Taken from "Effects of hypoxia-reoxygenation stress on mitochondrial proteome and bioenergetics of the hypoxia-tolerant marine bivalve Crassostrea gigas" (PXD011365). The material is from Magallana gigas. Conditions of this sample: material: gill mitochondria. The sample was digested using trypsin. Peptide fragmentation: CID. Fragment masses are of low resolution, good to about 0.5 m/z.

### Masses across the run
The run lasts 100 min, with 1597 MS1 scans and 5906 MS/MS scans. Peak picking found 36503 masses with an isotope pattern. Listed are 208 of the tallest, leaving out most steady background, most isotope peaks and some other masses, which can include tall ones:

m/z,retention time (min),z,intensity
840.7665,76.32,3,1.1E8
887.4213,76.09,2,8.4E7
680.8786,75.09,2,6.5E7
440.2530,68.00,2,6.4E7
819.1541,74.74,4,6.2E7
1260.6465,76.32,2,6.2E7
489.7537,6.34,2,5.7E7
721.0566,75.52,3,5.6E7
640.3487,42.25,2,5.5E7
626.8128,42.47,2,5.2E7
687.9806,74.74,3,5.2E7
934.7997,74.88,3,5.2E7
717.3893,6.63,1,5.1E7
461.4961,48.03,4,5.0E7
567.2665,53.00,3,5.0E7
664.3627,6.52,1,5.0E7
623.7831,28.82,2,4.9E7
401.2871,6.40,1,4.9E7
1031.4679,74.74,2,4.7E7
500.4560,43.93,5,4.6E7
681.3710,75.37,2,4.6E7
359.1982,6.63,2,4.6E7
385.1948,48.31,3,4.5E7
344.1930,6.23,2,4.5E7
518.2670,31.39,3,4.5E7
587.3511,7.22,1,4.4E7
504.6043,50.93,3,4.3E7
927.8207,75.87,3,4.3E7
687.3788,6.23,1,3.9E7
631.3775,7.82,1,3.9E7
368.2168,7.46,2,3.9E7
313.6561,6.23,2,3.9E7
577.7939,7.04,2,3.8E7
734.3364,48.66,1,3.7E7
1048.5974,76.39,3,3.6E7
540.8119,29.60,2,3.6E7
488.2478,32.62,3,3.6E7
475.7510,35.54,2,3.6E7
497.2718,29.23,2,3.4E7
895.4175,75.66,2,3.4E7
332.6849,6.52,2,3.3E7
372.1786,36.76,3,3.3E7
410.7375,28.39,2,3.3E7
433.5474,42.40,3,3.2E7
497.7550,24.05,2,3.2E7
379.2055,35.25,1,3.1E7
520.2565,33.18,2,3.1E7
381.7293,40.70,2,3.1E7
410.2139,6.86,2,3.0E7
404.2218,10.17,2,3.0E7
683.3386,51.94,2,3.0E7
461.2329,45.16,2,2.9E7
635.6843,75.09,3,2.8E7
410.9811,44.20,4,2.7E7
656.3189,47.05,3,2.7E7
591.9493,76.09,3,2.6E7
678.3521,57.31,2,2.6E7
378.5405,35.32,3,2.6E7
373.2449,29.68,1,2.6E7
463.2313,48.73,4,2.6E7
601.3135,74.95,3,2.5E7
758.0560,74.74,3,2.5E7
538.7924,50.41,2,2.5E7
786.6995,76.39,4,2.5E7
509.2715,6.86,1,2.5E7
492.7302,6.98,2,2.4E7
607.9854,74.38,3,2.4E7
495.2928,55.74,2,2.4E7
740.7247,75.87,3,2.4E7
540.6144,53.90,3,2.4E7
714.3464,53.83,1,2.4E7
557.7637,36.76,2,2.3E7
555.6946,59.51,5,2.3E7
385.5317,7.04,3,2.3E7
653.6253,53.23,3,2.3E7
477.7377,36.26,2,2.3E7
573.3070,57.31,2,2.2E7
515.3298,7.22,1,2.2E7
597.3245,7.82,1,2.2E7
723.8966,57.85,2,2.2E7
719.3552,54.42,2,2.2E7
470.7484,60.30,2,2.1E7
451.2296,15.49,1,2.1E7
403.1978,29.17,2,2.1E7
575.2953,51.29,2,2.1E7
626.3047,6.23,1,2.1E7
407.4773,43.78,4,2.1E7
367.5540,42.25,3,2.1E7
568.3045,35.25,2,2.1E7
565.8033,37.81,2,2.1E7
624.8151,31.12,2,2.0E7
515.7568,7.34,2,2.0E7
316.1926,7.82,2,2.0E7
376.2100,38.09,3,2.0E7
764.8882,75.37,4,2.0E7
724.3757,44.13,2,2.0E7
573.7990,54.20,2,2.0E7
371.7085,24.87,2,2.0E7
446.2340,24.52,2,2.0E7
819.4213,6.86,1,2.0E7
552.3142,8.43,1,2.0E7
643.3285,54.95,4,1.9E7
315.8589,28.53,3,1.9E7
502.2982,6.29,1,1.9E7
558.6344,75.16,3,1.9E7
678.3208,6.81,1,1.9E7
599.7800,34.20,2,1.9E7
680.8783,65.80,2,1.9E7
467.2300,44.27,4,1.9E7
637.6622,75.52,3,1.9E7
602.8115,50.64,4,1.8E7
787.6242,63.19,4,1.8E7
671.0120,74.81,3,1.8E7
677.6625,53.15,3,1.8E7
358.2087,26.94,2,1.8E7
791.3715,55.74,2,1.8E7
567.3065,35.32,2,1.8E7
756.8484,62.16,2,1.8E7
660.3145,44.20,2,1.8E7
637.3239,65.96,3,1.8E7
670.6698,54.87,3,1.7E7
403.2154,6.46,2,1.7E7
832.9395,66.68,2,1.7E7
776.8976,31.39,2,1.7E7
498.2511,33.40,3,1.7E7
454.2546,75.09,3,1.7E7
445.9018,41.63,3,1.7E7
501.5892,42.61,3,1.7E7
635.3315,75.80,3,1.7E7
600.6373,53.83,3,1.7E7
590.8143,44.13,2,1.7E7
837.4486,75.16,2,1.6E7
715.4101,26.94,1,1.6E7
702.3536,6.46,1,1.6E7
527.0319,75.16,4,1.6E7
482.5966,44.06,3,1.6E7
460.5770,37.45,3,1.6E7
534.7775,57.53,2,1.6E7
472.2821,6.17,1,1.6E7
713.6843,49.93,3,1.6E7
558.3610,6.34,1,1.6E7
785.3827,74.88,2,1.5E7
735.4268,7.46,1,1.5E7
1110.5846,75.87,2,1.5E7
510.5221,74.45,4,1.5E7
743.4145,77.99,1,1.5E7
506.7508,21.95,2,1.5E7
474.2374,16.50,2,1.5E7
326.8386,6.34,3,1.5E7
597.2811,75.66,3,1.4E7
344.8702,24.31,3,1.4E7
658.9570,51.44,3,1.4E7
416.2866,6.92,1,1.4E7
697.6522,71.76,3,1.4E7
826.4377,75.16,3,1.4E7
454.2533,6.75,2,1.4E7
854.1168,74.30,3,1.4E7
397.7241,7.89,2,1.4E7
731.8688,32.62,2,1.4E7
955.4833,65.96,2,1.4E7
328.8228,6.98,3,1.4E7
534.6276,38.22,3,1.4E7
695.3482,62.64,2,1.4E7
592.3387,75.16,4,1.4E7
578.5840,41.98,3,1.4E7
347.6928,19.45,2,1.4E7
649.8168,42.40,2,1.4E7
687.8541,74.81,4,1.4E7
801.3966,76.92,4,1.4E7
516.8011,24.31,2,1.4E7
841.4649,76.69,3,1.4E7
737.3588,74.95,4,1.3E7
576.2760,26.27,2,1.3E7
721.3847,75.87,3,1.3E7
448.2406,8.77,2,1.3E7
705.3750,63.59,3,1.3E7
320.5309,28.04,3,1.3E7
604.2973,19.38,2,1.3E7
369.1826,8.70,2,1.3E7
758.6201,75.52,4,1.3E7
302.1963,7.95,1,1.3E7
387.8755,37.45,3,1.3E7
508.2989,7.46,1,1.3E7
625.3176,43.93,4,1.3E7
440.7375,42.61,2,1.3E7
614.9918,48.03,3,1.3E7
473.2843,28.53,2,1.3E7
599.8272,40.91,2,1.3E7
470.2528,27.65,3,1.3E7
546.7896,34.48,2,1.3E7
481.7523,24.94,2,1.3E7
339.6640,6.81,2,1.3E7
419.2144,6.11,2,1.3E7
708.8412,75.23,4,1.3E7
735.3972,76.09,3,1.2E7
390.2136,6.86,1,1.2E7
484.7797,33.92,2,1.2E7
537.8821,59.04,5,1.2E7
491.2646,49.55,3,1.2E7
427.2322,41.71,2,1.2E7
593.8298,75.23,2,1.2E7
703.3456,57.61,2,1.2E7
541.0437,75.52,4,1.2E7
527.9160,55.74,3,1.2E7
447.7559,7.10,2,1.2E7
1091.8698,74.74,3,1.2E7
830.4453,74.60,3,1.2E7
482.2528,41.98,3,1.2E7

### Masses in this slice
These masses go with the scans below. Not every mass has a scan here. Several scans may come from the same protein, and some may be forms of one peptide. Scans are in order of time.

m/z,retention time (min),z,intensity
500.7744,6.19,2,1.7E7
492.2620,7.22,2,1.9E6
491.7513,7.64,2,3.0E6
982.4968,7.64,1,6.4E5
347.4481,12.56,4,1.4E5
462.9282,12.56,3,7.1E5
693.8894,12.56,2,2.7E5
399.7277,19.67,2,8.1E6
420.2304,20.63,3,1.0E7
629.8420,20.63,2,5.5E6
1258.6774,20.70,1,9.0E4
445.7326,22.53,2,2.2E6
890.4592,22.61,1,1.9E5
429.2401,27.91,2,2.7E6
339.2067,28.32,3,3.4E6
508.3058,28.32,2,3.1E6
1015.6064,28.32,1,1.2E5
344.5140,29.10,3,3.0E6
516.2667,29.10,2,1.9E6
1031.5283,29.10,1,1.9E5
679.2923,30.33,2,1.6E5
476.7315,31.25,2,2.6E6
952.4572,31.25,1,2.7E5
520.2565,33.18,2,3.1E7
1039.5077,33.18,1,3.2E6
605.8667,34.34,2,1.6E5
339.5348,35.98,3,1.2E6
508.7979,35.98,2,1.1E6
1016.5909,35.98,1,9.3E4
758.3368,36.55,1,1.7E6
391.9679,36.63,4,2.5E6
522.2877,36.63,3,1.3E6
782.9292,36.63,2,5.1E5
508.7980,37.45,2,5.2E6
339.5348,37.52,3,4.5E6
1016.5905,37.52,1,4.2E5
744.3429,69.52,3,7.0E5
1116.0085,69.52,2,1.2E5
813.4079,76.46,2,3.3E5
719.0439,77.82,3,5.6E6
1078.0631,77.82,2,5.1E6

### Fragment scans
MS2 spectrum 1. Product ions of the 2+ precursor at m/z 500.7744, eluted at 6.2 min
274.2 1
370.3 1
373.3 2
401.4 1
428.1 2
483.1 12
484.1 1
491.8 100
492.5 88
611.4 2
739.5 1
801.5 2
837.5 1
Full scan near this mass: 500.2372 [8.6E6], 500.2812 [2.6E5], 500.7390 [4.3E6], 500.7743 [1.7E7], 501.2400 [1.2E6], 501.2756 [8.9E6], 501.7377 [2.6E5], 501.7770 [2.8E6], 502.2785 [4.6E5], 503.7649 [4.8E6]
Fragment matches:
- 373.3: y3 +PEK
- 801.5: y8
- 491.8: prec-18^2
Candidate: QASGGKVPEK (prob. 0.90)

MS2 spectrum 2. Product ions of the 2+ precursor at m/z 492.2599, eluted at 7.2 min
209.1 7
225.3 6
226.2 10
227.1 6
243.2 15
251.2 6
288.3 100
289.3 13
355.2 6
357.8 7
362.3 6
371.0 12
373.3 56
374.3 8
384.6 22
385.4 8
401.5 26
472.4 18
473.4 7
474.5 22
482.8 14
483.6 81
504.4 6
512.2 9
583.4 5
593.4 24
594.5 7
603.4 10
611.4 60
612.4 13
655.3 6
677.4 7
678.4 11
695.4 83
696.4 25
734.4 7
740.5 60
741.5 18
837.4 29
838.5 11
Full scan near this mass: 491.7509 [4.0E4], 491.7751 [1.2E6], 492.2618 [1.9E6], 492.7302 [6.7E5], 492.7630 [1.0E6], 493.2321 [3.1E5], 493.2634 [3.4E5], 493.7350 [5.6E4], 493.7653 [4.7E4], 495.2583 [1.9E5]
Fragment matches:
- 373.3: y3 +PEK
- 472.4: y4 +V
- 357.8: y7^2 +GGK
- 401.5: y8^2 +S
- 512.2: b6
- 611.4: b7 +V
- 837.4: b9 +PE
- 355.2: y3-18
- 593.4: b7-18
- 483.6: prec-18^2
- 374.3: y3 13C
- 473.4: y4 13C
- 612.4: b7 13C
- 838.5: b9 13C
Candidate: [-17.0265]-QASGGKVPEK (prob. 0.95)

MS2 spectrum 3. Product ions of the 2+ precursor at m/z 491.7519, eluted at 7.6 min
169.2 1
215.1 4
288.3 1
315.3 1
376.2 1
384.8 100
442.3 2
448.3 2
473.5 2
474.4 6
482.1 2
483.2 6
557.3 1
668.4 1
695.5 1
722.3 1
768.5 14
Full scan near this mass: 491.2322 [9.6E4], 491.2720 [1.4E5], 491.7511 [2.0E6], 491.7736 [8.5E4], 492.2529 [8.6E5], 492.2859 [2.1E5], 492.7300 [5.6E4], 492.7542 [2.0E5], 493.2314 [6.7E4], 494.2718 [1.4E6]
Fragment matches:
- 768.5: y8
- 384.8: y8^2
- 215.1: b2 +VD
- 668.4: b7
Candidate: VDPNAGNPAK (prob. 0.90)

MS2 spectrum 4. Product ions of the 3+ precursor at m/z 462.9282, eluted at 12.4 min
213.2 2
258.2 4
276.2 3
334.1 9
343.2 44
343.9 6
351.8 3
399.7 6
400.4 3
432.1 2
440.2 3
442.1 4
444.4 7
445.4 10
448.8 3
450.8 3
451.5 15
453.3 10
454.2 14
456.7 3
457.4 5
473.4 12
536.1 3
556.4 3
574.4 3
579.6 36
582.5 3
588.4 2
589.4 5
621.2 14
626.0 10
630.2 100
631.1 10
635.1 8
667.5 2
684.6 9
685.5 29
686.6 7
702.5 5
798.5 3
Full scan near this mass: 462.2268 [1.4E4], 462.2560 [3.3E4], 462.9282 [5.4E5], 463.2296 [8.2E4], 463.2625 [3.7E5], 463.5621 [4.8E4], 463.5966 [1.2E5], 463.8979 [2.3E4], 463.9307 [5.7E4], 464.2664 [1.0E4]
Fragment matches:
- 473.4: y4
- 588.4: y5 +D
- 685.5: y6 +P
- 343.2: y6^2
- 798.5: y7 +I
- 536.1: y10^2 +GSK
- 579.6: y11^2 +S
- 630.2: y12^2 +T
- 589.4: b6
- 702.5: b7 +I
- 621.2: y12-18^2
- 213.2: b2-17
- 444.4: b5-17
- 684.6: b7-18
- 686.6: y6 13C
Candidate: KTSGSKIPDNAIR (prob. 0.99)

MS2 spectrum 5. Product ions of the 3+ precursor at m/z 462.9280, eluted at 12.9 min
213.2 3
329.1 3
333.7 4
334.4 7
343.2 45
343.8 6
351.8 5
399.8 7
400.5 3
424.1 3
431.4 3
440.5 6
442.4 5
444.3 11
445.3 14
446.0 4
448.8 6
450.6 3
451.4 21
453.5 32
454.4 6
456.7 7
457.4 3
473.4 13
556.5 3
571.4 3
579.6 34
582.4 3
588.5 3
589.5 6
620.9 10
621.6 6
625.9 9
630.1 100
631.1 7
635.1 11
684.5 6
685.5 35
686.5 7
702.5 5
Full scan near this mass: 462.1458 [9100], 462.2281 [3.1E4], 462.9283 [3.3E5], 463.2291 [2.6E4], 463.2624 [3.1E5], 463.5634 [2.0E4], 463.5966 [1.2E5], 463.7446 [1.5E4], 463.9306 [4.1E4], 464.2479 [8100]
Same precursor as scan 4. Shared peaks include that scan's b6, b7, y4, y5, y6, y6^2, y11^2 and y12^2.
Fragment matches:
- 473.4: y4
- 588.5: y5 +D
- 685.5: y6 +P
- 343.2: y6^2
- 579.6: y11^2
- 630.1: y12^2 +T
- 589.5: b6
- 702.5: b7 +I
- 620.9: y12-18^2
- 213.2: b2-17
- 444.3: b5-17
- 686.5: y6 13C
Candidate: KTSGSKIPDNAIR (prob. 0.99)

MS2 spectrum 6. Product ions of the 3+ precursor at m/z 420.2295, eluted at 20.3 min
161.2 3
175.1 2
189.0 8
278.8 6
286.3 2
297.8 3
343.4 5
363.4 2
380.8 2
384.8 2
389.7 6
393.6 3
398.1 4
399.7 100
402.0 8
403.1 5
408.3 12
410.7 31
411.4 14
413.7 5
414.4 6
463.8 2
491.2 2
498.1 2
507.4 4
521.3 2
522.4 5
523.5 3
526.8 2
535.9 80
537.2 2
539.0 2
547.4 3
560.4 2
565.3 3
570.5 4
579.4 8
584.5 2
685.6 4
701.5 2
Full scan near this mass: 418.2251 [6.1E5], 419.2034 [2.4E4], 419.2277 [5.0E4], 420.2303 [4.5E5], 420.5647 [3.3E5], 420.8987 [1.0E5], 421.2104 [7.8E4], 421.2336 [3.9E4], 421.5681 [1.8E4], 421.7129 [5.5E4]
Compared with scan 4, this peptide measures about 128.10 Da lighter. Shared peaks include scan 4's y6^2, y10^2 and y11^2.
Fragment matches:
- 175.1: y1 +R
- 343.4: y6^2
- 399.7: y7^2 +I
- 463.8: y8^2 +K
- 507.4: y9^2 +S
- 535.9: y10^2 +G
- 579.4: y11^2 +S
- 189.0: b2 +TS
Candidate: TSGSKIPDNAIR (prob. 0.99)

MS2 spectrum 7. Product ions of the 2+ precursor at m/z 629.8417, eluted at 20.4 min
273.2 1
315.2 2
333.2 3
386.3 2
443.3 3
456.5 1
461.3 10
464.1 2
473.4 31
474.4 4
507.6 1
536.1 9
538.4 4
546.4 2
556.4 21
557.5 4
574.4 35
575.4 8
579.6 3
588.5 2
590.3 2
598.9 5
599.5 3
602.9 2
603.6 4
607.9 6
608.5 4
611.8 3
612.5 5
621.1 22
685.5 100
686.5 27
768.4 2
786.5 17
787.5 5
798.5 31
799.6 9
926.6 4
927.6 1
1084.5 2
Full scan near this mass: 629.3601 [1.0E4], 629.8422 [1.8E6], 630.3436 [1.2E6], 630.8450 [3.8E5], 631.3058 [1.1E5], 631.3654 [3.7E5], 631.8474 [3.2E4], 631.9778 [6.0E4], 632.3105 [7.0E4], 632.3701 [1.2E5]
Relative to scan 5, this peptide measures about 128.09 Da lighter. The peaks in common include scan 5's y4, y6 and y11^2. Shifted by that mass: scan 5's b6 to 461.3 (b5 here), b7 to 574.4 (b6 here).
Fragment matches:
- 473.4: y4
- 685.5: y6 +PD
- 798.5: y7 +I
- 926.6: y8 +K
- 536.1: y10^2 +GS
- 579.6: y11^2 +S
- 333.2: b4
- 461.3: b5 +K
- 574.4: b6 +I
- 786.5: b8 +PD
- 1084.5: b11 +NAI
- 315.2: b4-18
- 443.3: b5-18
- 556.4: b6-18
- 768.4: b8-18
- 621.1: prec-18^2
- 474.4: y4 13C
- 575.4: b6 13C
- 686.5: y6 13C
- 787.5: b8 13C
- 799.6: y7 13C
- 927.6: y8 13C
Candidate: TSGSKIPDNAIR (prob. 0.99)

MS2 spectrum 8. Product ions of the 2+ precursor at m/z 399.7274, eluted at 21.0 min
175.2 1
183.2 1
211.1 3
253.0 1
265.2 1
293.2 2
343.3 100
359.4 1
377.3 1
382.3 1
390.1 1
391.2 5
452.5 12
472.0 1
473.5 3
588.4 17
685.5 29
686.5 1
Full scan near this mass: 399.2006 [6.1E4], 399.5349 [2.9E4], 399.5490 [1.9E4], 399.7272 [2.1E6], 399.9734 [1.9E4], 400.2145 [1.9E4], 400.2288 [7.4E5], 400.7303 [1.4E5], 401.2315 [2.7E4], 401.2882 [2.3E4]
Relative to scan 5, the neutral mass is about 588.32 Da lighter. Shared peaks include scan 5's y4, y5, y6 and y6^2.
Fragment matches:
- 175.2: y1 +R
- 359.4: y3 +AI
- 473.5: y4 +N
- 588.4: y5 +D
- 685.5: y6 +P
- 343.3: y6^2
- 211.1: b2 +IP
- 686.5: y6 13C
Candidate: IPDNAIR (prob. 0.99)

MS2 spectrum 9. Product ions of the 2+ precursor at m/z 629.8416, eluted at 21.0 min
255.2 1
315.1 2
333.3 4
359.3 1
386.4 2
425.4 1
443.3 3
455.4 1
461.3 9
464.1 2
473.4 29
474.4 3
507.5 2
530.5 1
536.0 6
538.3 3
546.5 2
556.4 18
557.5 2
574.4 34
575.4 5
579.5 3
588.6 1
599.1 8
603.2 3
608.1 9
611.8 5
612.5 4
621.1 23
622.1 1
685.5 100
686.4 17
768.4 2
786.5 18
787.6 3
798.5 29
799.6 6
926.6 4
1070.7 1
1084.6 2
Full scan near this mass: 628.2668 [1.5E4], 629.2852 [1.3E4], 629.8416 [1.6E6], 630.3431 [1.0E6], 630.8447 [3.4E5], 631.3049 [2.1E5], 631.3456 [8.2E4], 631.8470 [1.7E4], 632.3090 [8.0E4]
Same precursor as scan 7. Recurring here: that scan's b8, b11, y4, y6, y7, y8, y10^2 and y11^2.
Fragment matches:
- 359.3: y3 +AIR
- 473.4: y4 +N
- 685.5: y6 +PD
- 798.5: y7 +I
- 926.6: y8 +K
- 464.1: y8^2
- 536.0: y10^2 +GS
- 579.5: y11^2 +S
- 333.3: b4
- 461.3: b5 +K
- 574.4: b6 +I
- 786.5: b8 +PD
- 1084.6: b11 +NAI
- 455.4: y4-18
- 315.1: b4-18
- 443.3: b5-18
- 556.4: b6-18
- 768.4: b8-18
- 621.1: prec-18^2
- 474.4: y4 13C
- 575.4: b6 13C
- 686.4: y6 13C
- 787.6: b8 13C
- 799.6: y7 13C
Candidate: TSGSKIPDNAIR (prob. 0.99)

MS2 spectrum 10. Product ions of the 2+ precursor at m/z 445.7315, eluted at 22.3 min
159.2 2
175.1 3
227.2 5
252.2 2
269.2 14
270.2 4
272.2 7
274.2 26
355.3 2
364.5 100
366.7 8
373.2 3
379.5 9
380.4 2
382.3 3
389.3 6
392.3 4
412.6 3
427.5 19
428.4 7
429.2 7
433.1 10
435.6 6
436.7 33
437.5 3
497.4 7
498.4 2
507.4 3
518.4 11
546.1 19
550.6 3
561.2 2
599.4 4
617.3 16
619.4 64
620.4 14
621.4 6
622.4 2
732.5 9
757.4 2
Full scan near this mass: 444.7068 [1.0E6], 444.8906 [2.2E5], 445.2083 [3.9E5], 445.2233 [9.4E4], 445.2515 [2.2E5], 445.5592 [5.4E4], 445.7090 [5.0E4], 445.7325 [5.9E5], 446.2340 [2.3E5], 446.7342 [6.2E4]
Fragment matches:
- 175.1: y1 +R
- 274.2: y2 +V
- 389.3: y3 +D
- 518.4: y4 +E
- 619.4: y5 +T
- 732.5: y6 +I
- 366.7: y6^2
- 159.2: b2 +TG
- 272.2: b3 +I
- 373.2: b4 +T
- 617.3: b6 +ED
- 355.3: b4-18
- 599.4: b6-18
- 436.7: prec-18^2
- 620.4: y5 13C
Candidate: TGITEDVR (prob. 0.99)

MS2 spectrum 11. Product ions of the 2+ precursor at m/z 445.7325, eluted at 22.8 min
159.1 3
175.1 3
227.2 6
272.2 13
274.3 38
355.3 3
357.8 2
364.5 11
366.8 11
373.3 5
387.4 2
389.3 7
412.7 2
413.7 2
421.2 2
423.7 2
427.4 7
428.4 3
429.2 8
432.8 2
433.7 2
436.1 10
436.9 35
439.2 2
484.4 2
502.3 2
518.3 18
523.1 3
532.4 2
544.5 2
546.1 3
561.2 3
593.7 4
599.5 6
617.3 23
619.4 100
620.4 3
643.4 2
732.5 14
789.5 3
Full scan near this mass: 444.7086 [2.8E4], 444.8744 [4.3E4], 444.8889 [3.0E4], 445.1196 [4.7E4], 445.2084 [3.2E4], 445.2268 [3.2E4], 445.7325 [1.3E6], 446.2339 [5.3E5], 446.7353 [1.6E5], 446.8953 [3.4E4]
Same precursor as scan 10 and at about the same time. Shared peaks include scan 10's b6, y1, y2, y3, y4, y5, y6 and y6^2.
Fragment matches:
- 175.1: y1 +R
- 274.3: y2 +V
- 389.3: y3 +D
- 518.3: y4 +E
- 619.4: y5 +T
- 732.5: y6 +I
- 366.8: y6^2
- 789.5: y7 +G
- 159.1: b2 +TG
- 272.2: b3 +I
- 373.3: b4 +T
- 502.3: b5 +E
- 617.3: b6 +D
- 355.3: b4-18
- 599.5: b6-18
- 436.9: prec-18^2
- 620.4: y5 13C
Candidate: TGITEDVR (prob. 0.99)

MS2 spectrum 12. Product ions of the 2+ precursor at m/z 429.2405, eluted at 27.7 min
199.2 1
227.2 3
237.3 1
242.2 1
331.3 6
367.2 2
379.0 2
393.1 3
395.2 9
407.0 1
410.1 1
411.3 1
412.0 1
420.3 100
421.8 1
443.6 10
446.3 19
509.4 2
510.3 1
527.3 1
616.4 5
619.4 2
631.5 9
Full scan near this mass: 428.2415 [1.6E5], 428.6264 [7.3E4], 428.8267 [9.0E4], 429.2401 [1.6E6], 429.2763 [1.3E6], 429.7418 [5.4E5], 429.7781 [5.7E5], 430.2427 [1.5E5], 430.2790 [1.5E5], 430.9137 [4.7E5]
Fragment matches:
- 331.3: y3 +PSK
- 446.3: y4 +D
- 616.4: y6 +GL
- 527.3: b5
- 395.2: b4-17
- 509.4: b5-18
- 420.3: prec-18^2
Candidate: QIGLDPSK (prob. 0.65); alternatively anything else (prob. 0.35)

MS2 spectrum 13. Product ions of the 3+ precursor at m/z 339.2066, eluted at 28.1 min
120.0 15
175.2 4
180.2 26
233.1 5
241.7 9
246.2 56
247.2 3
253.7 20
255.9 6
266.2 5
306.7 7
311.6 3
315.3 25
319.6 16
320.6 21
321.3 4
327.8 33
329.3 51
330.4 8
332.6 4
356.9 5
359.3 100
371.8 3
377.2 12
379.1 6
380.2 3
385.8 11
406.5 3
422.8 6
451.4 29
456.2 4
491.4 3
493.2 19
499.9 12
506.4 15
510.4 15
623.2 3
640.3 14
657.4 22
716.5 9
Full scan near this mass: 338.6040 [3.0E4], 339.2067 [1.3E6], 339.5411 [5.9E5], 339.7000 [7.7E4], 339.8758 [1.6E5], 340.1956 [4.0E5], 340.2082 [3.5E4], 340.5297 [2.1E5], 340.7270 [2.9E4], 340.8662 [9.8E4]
Fragment matches:
- 175.2: y1 +R
- 246.2: y2 +A
- 359.3: y3 +I
- 180.2: y3^2
- 506.4: y4 +F
- 253.7: y4^2
- 716.5: y6 +PL
- 422.8: y7^2 +K
- 451.4: y8^2 +G
- 510.4: b5
- 255.9: b5^2
- 657.4: b6 +F
- 329.3: b6^2
- 385.8: b7^2 +I
- 120.0: imm(F)
Candidate: NGKPLFIAR (prob. 0.99)

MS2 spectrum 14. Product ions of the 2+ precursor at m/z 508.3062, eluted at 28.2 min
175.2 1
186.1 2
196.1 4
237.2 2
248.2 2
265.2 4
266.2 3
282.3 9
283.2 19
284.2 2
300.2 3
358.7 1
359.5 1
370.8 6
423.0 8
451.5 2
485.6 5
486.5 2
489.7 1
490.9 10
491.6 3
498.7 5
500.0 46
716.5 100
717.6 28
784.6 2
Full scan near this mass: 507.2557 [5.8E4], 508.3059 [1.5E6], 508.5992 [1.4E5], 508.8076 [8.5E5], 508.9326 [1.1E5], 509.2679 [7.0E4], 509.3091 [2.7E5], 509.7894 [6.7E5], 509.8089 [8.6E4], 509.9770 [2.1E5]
Same neutral mass as scan 13, at another charge and at about the same time. Shared peaks include that scan's y1, y6, y7^2 and y8^2.
Fragment matches:
- 175.2: y1 +R
- 716.5: y6
- 423.0: y7^2 +K
- 451.5: y8^2 +G
- 300.2: b3 +NGK
- 282.3: b3-18
- 283.2: b3-17
- 717.6: y6 13C
Candidate: NGKPLFIAR (prob. 0.99)

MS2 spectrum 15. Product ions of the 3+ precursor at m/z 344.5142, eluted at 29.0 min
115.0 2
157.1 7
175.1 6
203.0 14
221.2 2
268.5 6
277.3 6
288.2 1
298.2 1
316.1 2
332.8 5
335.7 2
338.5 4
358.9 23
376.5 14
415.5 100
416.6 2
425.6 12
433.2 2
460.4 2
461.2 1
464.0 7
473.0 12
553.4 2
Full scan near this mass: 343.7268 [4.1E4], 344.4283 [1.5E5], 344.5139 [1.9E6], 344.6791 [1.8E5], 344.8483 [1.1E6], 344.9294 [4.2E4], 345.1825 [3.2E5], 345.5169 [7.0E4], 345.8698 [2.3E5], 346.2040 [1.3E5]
Fragment matches:
- 553.4: y4
- 358.9: y5^2 +Y
- 415.5: y6^2 +L
- 473.0: y7^2 +D
- 203.0: b2 +SD
- 316.1: b3 +L
- 157.1: y1-18
- 338.5: prec-18^3
Candidate: SDLYQHLR (prob. 0.99)

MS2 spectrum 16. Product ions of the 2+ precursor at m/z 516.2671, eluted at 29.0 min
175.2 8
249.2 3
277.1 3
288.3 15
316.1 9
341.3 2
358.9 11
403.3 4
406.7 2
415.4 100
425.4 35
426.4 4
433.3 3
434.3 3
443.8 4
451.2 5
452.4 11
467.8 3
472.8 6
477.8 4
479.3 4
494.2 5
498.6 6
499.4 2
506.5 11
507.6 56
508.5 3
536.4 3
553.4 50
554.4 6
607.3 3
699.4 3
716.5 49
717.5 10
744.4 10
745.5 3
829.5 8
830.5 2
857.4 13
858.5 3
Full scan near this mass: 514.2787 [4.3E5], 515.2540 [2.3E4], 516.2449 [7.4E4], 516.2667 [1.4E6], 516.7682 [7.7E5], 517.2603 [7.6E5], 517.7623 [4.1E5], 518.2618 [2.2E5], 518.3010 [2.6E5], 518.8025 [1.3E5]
The same neutral mass as scan 15, in a different charge state and at about the same time. The peaks in common include that scan's b3, y4, y5^2, y6^2 and y7^2.
Fragment matches:
- 425.4: y3 +HLR
- 553.4: y4 +Q
- 716.5: y5 +Y
- 358.9: y5^2
- 829.5: y6 +L
- 415.4: y6^2
- 472.8: y7^2 +D
- 316.1: b3 +SDL
- 479.3: b4 +Y
- 607.3: b5 +Q
- 744.4: b6 +H
- 857.4: b7 +L
- 536.4: y4-17
- 699.4: y5-17
- 288.3: y2 or a3
- 507.6: prec-18^2
- 426.4: y3 13C
- 554.4: y4 13C
- 717.5: y5 13C
- 745.5: b6 13C
- 830.5: y6 13C
- 858.5: b7 13C
Candidate: SDLYQHLR (prob. 0.99)

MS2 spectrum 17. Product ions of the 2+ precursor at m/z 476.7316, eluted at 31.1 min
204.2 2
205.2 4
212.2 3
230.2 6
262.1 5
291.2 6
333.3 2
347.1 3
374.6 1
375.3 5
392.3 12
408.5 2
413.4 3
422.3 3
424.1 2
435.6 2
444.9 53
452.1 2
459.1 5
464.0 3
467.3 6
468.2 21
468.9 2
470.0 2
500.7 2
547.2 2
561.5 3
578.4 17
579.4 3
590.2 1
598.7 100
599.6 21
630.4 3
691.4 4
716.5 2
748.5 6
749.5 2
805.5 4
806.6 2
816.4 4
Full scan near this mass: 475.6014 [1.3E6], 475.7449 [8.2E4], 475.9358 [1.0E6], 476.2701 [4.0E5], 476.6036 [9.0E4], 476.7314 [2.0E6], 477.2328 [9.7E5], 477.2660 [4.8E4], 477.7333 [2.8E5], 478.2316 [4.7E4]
Fragment matches:
- 204.2: y2 +GK
- 291.2: y3 +S
- 392.3: y4 +T
- 578.4: y5 +W
- 691.4: y6 +L
- 748.5: y7 +G
- 805.5: y8 +G
- 205.2: b2 +M[+15.9949]G
- 262.1: b3 +G
- 579.4: y5 13C
- 806.6: y8 13C
Candidate: M[+15.9949]GGLWTSGK (prob. 0.99)

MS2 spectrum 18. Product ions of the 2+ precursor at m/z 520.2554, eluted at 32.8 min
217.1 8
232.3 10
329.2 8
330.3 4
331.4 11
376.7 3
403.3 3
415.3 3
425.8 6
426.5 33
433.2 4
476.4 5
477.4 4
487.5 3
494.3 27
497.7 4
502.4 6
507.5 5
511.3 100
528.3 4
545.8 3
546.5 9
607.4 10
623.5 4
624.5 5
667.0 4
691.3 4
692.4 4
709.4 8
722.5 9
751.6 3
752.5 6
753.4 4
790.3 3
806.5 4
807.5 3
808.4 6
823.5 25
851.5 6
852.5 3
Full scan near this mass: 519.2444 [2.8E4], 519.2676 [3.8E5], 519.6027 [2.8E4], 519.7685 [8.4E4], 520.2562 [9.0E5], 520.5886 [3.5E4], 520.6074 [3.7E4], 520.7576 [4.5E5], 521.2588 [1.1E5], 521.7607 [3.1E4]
Fragment matches:
- 232.3: y2 +GR
- 331.4: y3 +V
- 494.3: y4 +Y
- 607.4: y5 +L
- 722.5: y6 +D
- 823.5: y7 +T
- 217.1: b2 +TD
- 433.2: b4 +TD
- 546.5: b5 +L
- 709.4: b6 +Y
- 808.4: b7 +V
- 806.5: y7-17
- 528.3: b5-18
- 691.3: b6-18
- 511.3: prec-18^2
- 807.5: y7-17 13C
Candidate: TDTDLYVGR (prob. 0.99)

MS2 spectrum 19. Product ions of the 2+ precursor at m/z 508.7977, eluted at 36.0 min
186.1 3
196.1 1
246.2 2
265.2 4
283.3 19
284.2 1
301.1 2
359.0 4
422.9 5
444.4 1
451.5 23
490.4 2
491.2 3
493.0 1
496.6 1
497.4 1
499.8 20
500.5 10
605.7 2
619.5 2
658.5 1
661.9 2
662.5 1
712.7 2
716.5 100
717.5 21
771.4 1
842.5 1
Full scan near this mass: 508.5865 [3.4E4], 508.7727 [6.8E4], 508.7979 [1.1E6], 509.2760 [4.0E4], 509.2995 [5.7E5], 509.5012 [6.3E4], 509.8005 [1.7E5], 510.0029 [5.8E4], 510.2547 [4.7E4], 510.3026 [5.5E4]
Fragment matches:
- 716.5: y6
- 422.9: y7^2 +K
- 451.5: y8^2 +G
- 301.1: b3 +DGK
- 842.5: b8
- 283.3: b3-18
- 499.8: prec-18^2
- 717.5: y6 13C
Candidate: DGKPLFIAR (prob. 0.99)

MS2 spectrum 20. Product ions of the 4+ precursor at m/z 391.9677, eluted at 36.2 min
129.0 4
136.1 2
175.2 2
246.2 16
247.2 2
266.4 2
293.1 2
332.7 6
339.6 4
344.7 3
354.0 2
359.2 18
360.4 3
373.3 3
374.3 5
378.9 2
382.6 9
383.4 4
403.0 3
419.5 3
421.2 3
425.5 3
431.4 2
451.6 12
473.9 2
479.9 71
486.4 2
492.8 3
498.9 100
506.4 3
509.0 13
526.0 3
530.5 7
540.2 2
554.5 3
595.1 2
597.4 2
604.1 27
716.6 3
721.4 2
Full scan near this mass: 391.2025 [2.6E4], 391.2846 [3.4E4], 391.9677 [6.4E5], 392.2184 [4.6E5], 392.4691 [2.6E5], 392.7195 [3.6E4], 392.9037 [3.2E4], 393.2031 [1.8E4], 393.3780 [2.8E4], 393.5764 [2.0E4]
Fragment matches:
- 246.2: y2 +AR
- 359.2: y3 +I
- 506.4: y4 +F
- 716.6: y6 +PL
- 451.6: y8^2 +GK
- 509.0: y9^2 +D
- 382.6: y10^3 +K
- 479.9: y12^3 +YE
- 498.9: y13^3 +G
- 129.0: b2 +AG
- 421.2: b4 +YE
- 332.7: b6^2 +KD
- 721.4: b7 +G
- 530.5: b10^2 +KPL
- 604.1: b11^2 +F
- 136.1: imm(Y)
- 360.4: y3 13C
Candidate: AGYEKDGKPLFIAR (prob. 0.99)

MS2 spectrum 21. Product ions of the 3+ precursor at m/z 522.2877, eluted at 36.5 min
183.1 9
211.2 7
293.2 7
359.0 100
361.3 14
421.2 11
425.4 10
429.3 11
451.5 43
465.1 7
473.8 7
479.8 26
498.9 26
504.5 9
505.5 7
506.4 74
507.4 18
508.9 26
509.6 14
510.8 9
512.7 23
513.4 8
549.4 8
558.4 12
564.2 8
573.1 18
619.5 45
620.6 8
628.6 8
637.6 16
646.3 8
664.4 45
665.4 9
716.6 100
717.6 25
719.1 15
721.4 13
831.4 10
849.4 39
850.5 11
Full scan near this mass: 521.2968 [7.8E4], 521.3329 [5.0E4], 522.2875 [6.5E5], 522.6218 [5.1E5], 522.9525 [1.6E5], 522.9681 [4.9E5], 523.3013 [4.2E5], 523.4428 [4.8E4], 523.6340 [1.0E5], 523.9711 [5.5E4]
The same neutral mass as scan 20, in a different charge state and at about the same time. Shared peaks include that scan's b4, b7, y4, y6, y8^2, y9^2, y12^3 and y13^3.
Fragment matches:
- 506.4: y4
- 619.5: y5 +L
- 716.6: y6 +P
- 359.0: y6^2
- 451.5: y8^2 +GK
- 508.9: y9^2 +D
- 573.1: y10^2 +K
- 637.6: y11^2 +E
- 719.1: y12^2 +Y
- 479.8: y12^3
- 498.9: y13^3 +G
- 421.2: b4
- 211.2: b4^2
- 549.4: b5 +K
- 664.4: b6 +D
- 721.4: b7 +G
- 361.3: b7^2
- 849.4: b8 +K
- 473.8: b9^2 +P
- 628.6: y11-18^2
- 646.3: b6-18
- 425.4: b8^2 or y11^3
- 507.4: y4 13C
- 620.6: y5 13C
- 665.4: b6 13C
- 717.6: y6 13C
- 850.5: b8 13C
Candidate: AGYEKDGKPLFIAR (prob. 0.99)

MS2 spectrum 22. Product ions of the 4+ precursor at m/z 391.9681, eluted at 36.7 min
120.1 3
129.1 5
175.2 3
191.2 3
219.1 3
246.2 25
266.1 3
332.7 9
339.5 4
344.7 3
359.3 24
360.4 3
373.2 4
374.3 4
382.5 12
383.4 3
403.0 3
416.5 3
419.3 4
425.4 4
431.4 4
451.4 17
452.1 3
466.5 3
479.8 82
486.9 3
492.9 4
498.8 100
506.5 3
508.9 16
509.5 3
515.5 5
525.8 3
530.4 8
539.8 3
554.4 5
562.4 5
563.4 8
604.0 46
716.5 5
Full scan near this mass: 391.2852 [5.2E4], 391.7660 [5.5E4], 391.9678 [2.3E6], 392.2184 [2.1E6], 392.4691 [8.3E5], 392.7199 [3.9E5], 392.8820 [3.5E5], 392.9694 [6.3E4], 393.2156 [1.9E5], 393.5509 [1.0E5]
Same precursor as scan 20 and at about the same time. Shared peaks include that scan's y3, y4, y6, y8^2, y9^2, y10^3, y12^3 and y13^3.
Fragment matches:
- 175.2: y1 +R
- 246.2: y2 +A
- 359.3: y3 +I
- 506.5: y4 +F
- 716.5: y6 +PL
- 451.4: y8^2 +GK
- 508.9: y9^2 +D
- 382.5: y10^3 +K
- 479.8: y12^3 +YE
- 498.8: y13^3 +G
- 129.1: b2 +AG
- 332.7: b6^2
- 530.4: b10^2
- 604.0: b11^2 +F
- 120.1: imm(F)
- 360.4: y3 13C
Candidate: AGYEKDGKPLFIAR (prob. 0.99)

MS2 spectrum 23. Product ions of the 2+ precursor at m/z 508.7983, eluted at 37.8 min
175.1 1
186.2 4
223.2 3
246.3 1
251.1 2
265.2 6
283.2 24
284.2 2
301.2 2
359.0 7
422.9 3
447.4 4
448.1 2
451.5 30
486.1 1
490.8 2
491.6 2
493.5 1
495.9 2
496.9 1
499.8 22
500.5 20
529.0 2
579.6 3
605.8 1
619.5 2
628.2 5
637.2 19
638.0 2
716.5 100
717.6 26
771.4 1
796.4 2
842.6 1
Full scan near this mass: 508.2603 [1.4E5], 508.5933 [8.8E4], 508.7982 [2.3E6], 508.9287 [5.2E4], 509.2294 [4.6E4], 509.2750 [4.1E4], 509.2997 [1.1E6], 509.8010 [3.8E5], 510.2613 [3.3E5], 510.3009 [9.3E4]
Same precursor as scan 19, but 2 min later. Shared peaks include scan 19's b3, b8, y6, y7^2 and y8^2.
Fragment matches:
- 246.3: y2 +AR
- 619.5: y5 +LFI
- 716.5: y6 +P
- 422.9: y7^2 +K
- 451.5: y8^2 +G
- 301.2: b3 +DGK
- 842.6: b8
- 283.2: b3-18
- 499.8: prec-18^2
- 717.6: y6 13C
Candidate: DGKPLFIAR (prob. 0.99)

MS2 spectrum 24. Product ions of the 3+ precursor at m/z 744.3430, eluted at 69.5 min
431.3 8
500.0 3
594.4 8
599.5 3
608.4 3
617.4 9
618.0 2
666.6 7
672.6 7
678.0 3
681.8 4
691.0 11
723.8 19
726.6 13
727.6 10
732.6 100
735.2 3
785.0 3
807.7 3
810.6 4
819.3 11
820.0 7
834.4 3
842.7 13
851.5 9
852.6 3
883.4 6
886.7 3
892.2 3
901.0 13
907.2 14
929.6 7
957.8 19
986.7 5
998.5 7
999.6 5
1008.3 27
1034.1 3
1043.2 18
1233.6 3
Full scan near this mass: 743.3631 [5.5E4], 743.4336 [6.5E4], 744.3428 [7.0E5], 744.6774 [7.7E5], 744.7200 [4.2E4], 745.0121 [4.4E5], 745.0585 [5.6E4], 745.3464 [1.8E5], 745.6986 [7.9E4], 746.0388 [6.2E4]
Fragment matches:
- 431.3: y4
- 594.4: y5 +Y
- 851.5: y7 +QE
- 998.5: y8 +F
- 500.0: y8^2
- 678.0: y11^2 +REA
- 785.0: y13^2 +DV
- 842.7: y14^2 +D
- 907.2: y15^2 +E
- 957.8: y16^2 +T
- 1008.3: y17^2 +T
- 1233.6: b11
- 617.4: b11^2
- 691.0: b12^2 +F
- 819.3: b14^2 +QE
- 901.0: b15^2 +Y
- 929.6: b16^2 +G
- 986.7: b17^2 +N
- 1043.2: b18^2 +I
- 608.4: b11-18^2
- 681.8: b12-18^2
- 1034.1: b18-18^2
- 852.6: y7 13C
- 999.6: y8 13C
Candidate: DTTTEDDVREAFQEYGNIK (prob. 0.99)

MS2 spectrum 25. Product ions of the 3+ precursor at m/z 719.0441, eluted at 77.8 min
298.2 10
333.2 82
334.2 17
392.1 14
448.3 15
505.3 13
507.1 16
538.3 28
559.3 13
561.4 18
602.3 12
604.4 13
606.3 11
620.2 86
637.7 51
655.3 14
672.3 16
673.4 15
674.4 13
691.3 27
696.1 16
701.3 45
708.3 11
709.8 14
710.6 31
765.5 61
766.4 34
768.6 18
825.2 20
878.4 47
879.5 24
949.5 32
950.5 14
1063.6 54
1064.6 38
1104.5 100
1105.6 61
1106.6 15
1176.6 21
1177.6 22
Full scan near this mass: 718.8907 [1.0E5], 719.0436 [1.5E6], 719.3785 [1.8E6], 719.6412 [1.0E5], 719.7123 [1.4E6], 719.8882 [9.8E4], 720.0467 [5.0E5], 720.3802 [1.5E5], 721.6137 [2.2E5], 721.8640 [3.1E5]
Fragment matches:
- 333.2: y2 +WK
- 448.3: y3 +D
- 561.4: y4 +L
- 708.3: y5 +F
- 765.5: y6 +G
- 878.4: y7 +L
- 949.5: y8 +A
- 1063.6: y9 +N
- 1176.6: y10 +I
- 637.7: y11^2 +P
- 768.6: y13^2 +VY
- 825.2: y14^2 +L
- 507.1: b4
- 620.2: b5 +L
- 696.1: b12^2
- 602.3: b5-18
- 701.3: b6-18
- 691.3: y5-17 or a6
- 766.4: y6 13C
- 879.5: y7 13C
- 950.5: y8 13C
- 1064.6: y9 13C
Candidate: DYEVLVYPINALGFLDWK (prob. 0.99)

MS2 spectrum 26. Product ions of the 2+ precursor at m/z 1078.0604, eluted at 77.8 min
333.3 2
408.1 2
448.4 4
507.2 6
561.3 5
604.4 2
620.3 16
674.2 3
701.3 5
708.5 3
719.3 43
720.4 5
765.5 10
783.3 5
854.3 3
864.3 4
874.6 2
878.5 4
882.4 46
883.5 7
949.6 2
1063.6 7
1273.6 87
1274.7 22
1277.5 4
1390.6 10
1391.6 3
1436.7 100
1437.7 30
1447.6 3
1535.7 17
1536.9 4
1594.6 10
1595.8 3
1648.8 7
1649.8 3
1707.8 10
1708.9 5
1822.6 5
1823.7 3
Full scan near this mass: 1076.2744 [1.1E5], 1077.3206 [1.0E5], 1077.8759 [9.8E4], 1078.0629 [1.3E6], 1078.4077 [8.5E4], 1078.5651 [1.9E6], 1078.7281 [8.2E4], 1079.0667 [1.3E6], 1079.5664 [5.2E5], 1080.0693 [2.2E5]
Same neutral mass as scan 25, at another charge and at about the same time. Recurring here: scan 25's y2, y3, y4, y5, y6, y7, y8 and y9.
Fragment matches:
- 333.3: y2 +WK
- 448.4: y3 +D
- 561.3: y4 +L
- 708.5: y5 +F
- 765.5: y6 +G
- 878.5: y7 +L
- 949.6: y8 +A
- 1063.6: y9 +N
- 1273.6: y11 +PI
- 1436.7: y12 +Y
- 1535.7: y13 +V
- 1648.8: y14 +L
- 874.6: y15^2 +V
- 408.1: b3 +DYE
- 507.2: b4 +V
- 620.3: b5 +L
- 719.3: b6 +V
- 882.4: b7 +Y
- 1277.5: b11
- 1390.6: b12 +L
- 1447.6: b13 +G
- 1594.6: b14 +F
- 1707.8: b15 +L
- 701.3: b6-18
- 864.3: b7-18
- 854.3: a7
- 720.4: b6 13C
- 883.5: b7 13C
- 1274.7: y11 13C
- 1391.6: b12 13C
- 1437.7: y12 13C
- 1536.9: y13 13C
- 1595.8: b14 13C
- 1649.8: y14 13C
- 1708.9: b15 13C
Candidate: DYEVLVYPINALGFLDWK (prob. 0.99)

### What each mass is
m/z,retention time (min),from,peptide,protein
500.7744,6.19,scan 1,QASGGKVPEK,DM9-containing protein-2CgDM9CP-2 (A0A2L2BH67)
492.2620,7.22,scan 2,[-17.0265]-QASGGKVPEK,DM9-containing protein-2CgDM9CP-2 (A0A2L2BH67)
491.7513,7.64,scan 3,VDPNAGNPAK,Apolipoprotein D (K1PRB6)
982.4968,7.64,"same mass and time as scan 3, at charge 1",VDPNAGNPAK,Apolipoprotein D (K1PRB6)
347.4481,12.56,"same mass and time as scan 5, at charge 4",KTSGSKIPDNAIR,DM9-containing protein-2CgDM9CP-2 (A0A2L2BH67)
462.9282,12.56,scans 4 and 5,KTSGSKIPDNAIR,DM9-containing protein-2CgDM9CP-2 (A0A2L2BH67)
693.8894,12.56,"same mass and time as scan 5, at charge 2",KTSGSKIPDNAIR,DM9-containing protein-2CgDM9CP-2 (A0A2L2BH67)
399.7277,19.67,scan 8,IPDNAIR,DM9-containing protein-2CgDM9CP-2 (A0A2L2BH67)
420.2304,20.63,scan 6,TSGSKIPDNAIR,DM9-containing protein-2CgDM9CP-2 (A0A2L2BH67)
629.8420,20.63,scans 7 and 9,TSGSKIPDNAIR,DM9-containing protein-2CgDM9CP-2 (A0A2L2BH67)
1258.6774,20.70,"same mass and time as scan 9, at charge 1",TSGSKIPDNAIR,DM9-containing protein-2CgDM9CP-2 (A0A2L2BH67)
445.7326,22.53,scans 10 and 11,TGITEDVR,Apolipoprotein D (K1PRB6)
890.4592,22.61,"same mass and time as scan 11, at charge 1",TGITEDVR,Apolipoprotein D (K1PRB6)
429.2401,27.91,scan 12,QIGLDPSK (uncertain),"Apolipoprotein D (K1PRB6), if the peptide is right"
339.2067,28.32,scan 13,NGKPLFIAR,DM9-containing protein-2CgDM9CP-2 (A0A2L2BH67)
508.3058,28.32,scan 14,NGKPLFIAR,DM9-containing protein-2CgDM9CP-2 (A0A2L2BH67)
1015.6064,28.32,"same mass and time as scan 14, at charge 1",NGKPLFIAR,DM9-containing protein-2CgDM9CP-2 (A0A2L2BH67)
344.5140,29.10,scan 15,SDLYQHLR,Apolipoprotein D (K1PRB6)
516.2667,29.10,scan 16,SDLYQHLR,Apolipoprotein D (K1PRB6)
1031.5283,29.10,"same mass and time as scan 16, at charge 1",SDLYQHLR,Apolipoprotein D (K1PRB6)
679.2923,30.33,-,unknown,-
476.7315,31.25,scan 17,M[+15.9949]GGLWTSGK,DM9-containing protein-2CgDM9CP-2 (A0A2L2BH67)
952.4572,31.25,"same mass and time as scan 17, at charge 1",M[+15.9949]GGLWTSGK,DM9-containing protein-2CgDM9CP-2 (A0A2L2BH67)
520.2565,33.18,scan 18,TDTDLYVGR,DM9-containing protein-2CgDM9CP-2 (A0A2L2BH67)
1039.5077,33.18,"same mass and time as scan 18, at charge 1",TDTDLYVGR,DM9-containing protein-2CgDM9CP-2 (A0A2L2BH67)
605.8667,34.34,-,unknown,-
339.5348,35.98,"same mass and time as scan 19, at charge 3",DGKPLFIAR,DM9-containing protein-2CgDM9CP-2 (A0A2L2BH67) (or a close relative)
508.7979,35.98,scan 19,DGKPLFIAR,DM9-containing protein-2CgDM9CP-2 (A0A2L2BH67) (or a close relative)
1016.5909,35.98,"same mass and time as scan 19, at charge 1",DGKPLFIAR,DM9-containing protein-2CgDM9CP-2 (A0A2L2BH67) (or a close relative)
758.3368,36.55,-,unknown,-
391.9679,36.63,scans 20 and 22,AGYEKDGKPLFIAR,DM9-containing protein-2CgDM9CP-2 (A0A2L2BH67) (or a close relative)
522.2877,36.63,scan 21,AGYEKDGKPLFIAR,DM9-containing protein-2CgDM9CP-2 (A0A2L2BH67) (or a close relative)
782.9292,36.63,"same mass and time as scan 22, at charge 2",AGYEKDGKPLFIAR,DM9-containing protein-2CgDM9CP-2 (A0A2L2BH67) (or a close relative)
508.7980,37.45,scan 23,DGKPLFIAR,DM9-containing protein-2CgDM9CP-2 (A0A2L2BH67) (or a close relative)
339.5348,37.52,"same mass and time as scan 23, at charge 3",DGKPLFIAR,DM9-containing protein-2CgDM9CP-2 (A0A2L2BH67) (or a close relative)
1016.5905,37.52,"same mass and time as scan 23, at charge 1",DGKPLFIAR,DM9-containing protein-2CgDM9CP-2 (A0A2L2BH67) (or a close relative)
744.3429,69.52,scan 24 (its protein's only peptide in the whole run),DTTTEDDVREAFQEYGNIK,Heterogeneous nuclear ribonucleoprotein A2-like protein 1 (K1QXS6) (rests on one peptide)
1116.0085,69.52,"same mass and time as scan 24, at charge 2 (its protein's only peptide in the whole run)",DTTTEDDVREAFQEYGNIK,Heterogeneous nuclear ribonucleoprotein A2-like protein 1 (K1QXS6) (rests on one peptide)
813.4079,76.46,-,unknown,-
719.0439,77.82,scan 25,DYEVLVYPINALGFLDWK,DM9-containing protein-2CgDM9CP-2 (A0A2L2BH67)
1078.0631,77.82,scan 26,DYEVLVYPINALGFLDWK,DM9-containing protein-2CgDM9CP-2 (A0A2L2BH67)

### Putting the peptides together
- Scans 1, 2, 4, 5, 6, 7, 8, 9, 13, 14, 17, 18, 19, 20, 21, 22, 23, 25 and 26: 10 peptides of DM9-containing protein-2CgDM9CP-2 (A0A2L2BH67, Magallana gigas). These scans cover residues 6-32, 35-43, 64-91 and 95-103 of its 145 residues. 2 of the peptides could also come from a close relative.
- Scans 3, 10, 11, 15 and 16: 3 peptides of Apolipoprotein D (CGI_10018491, K1PRB6, Magallana gigas). These scans cover residues 98-107 and 157-172 of its 189 residues. Scan 12 may belong here too.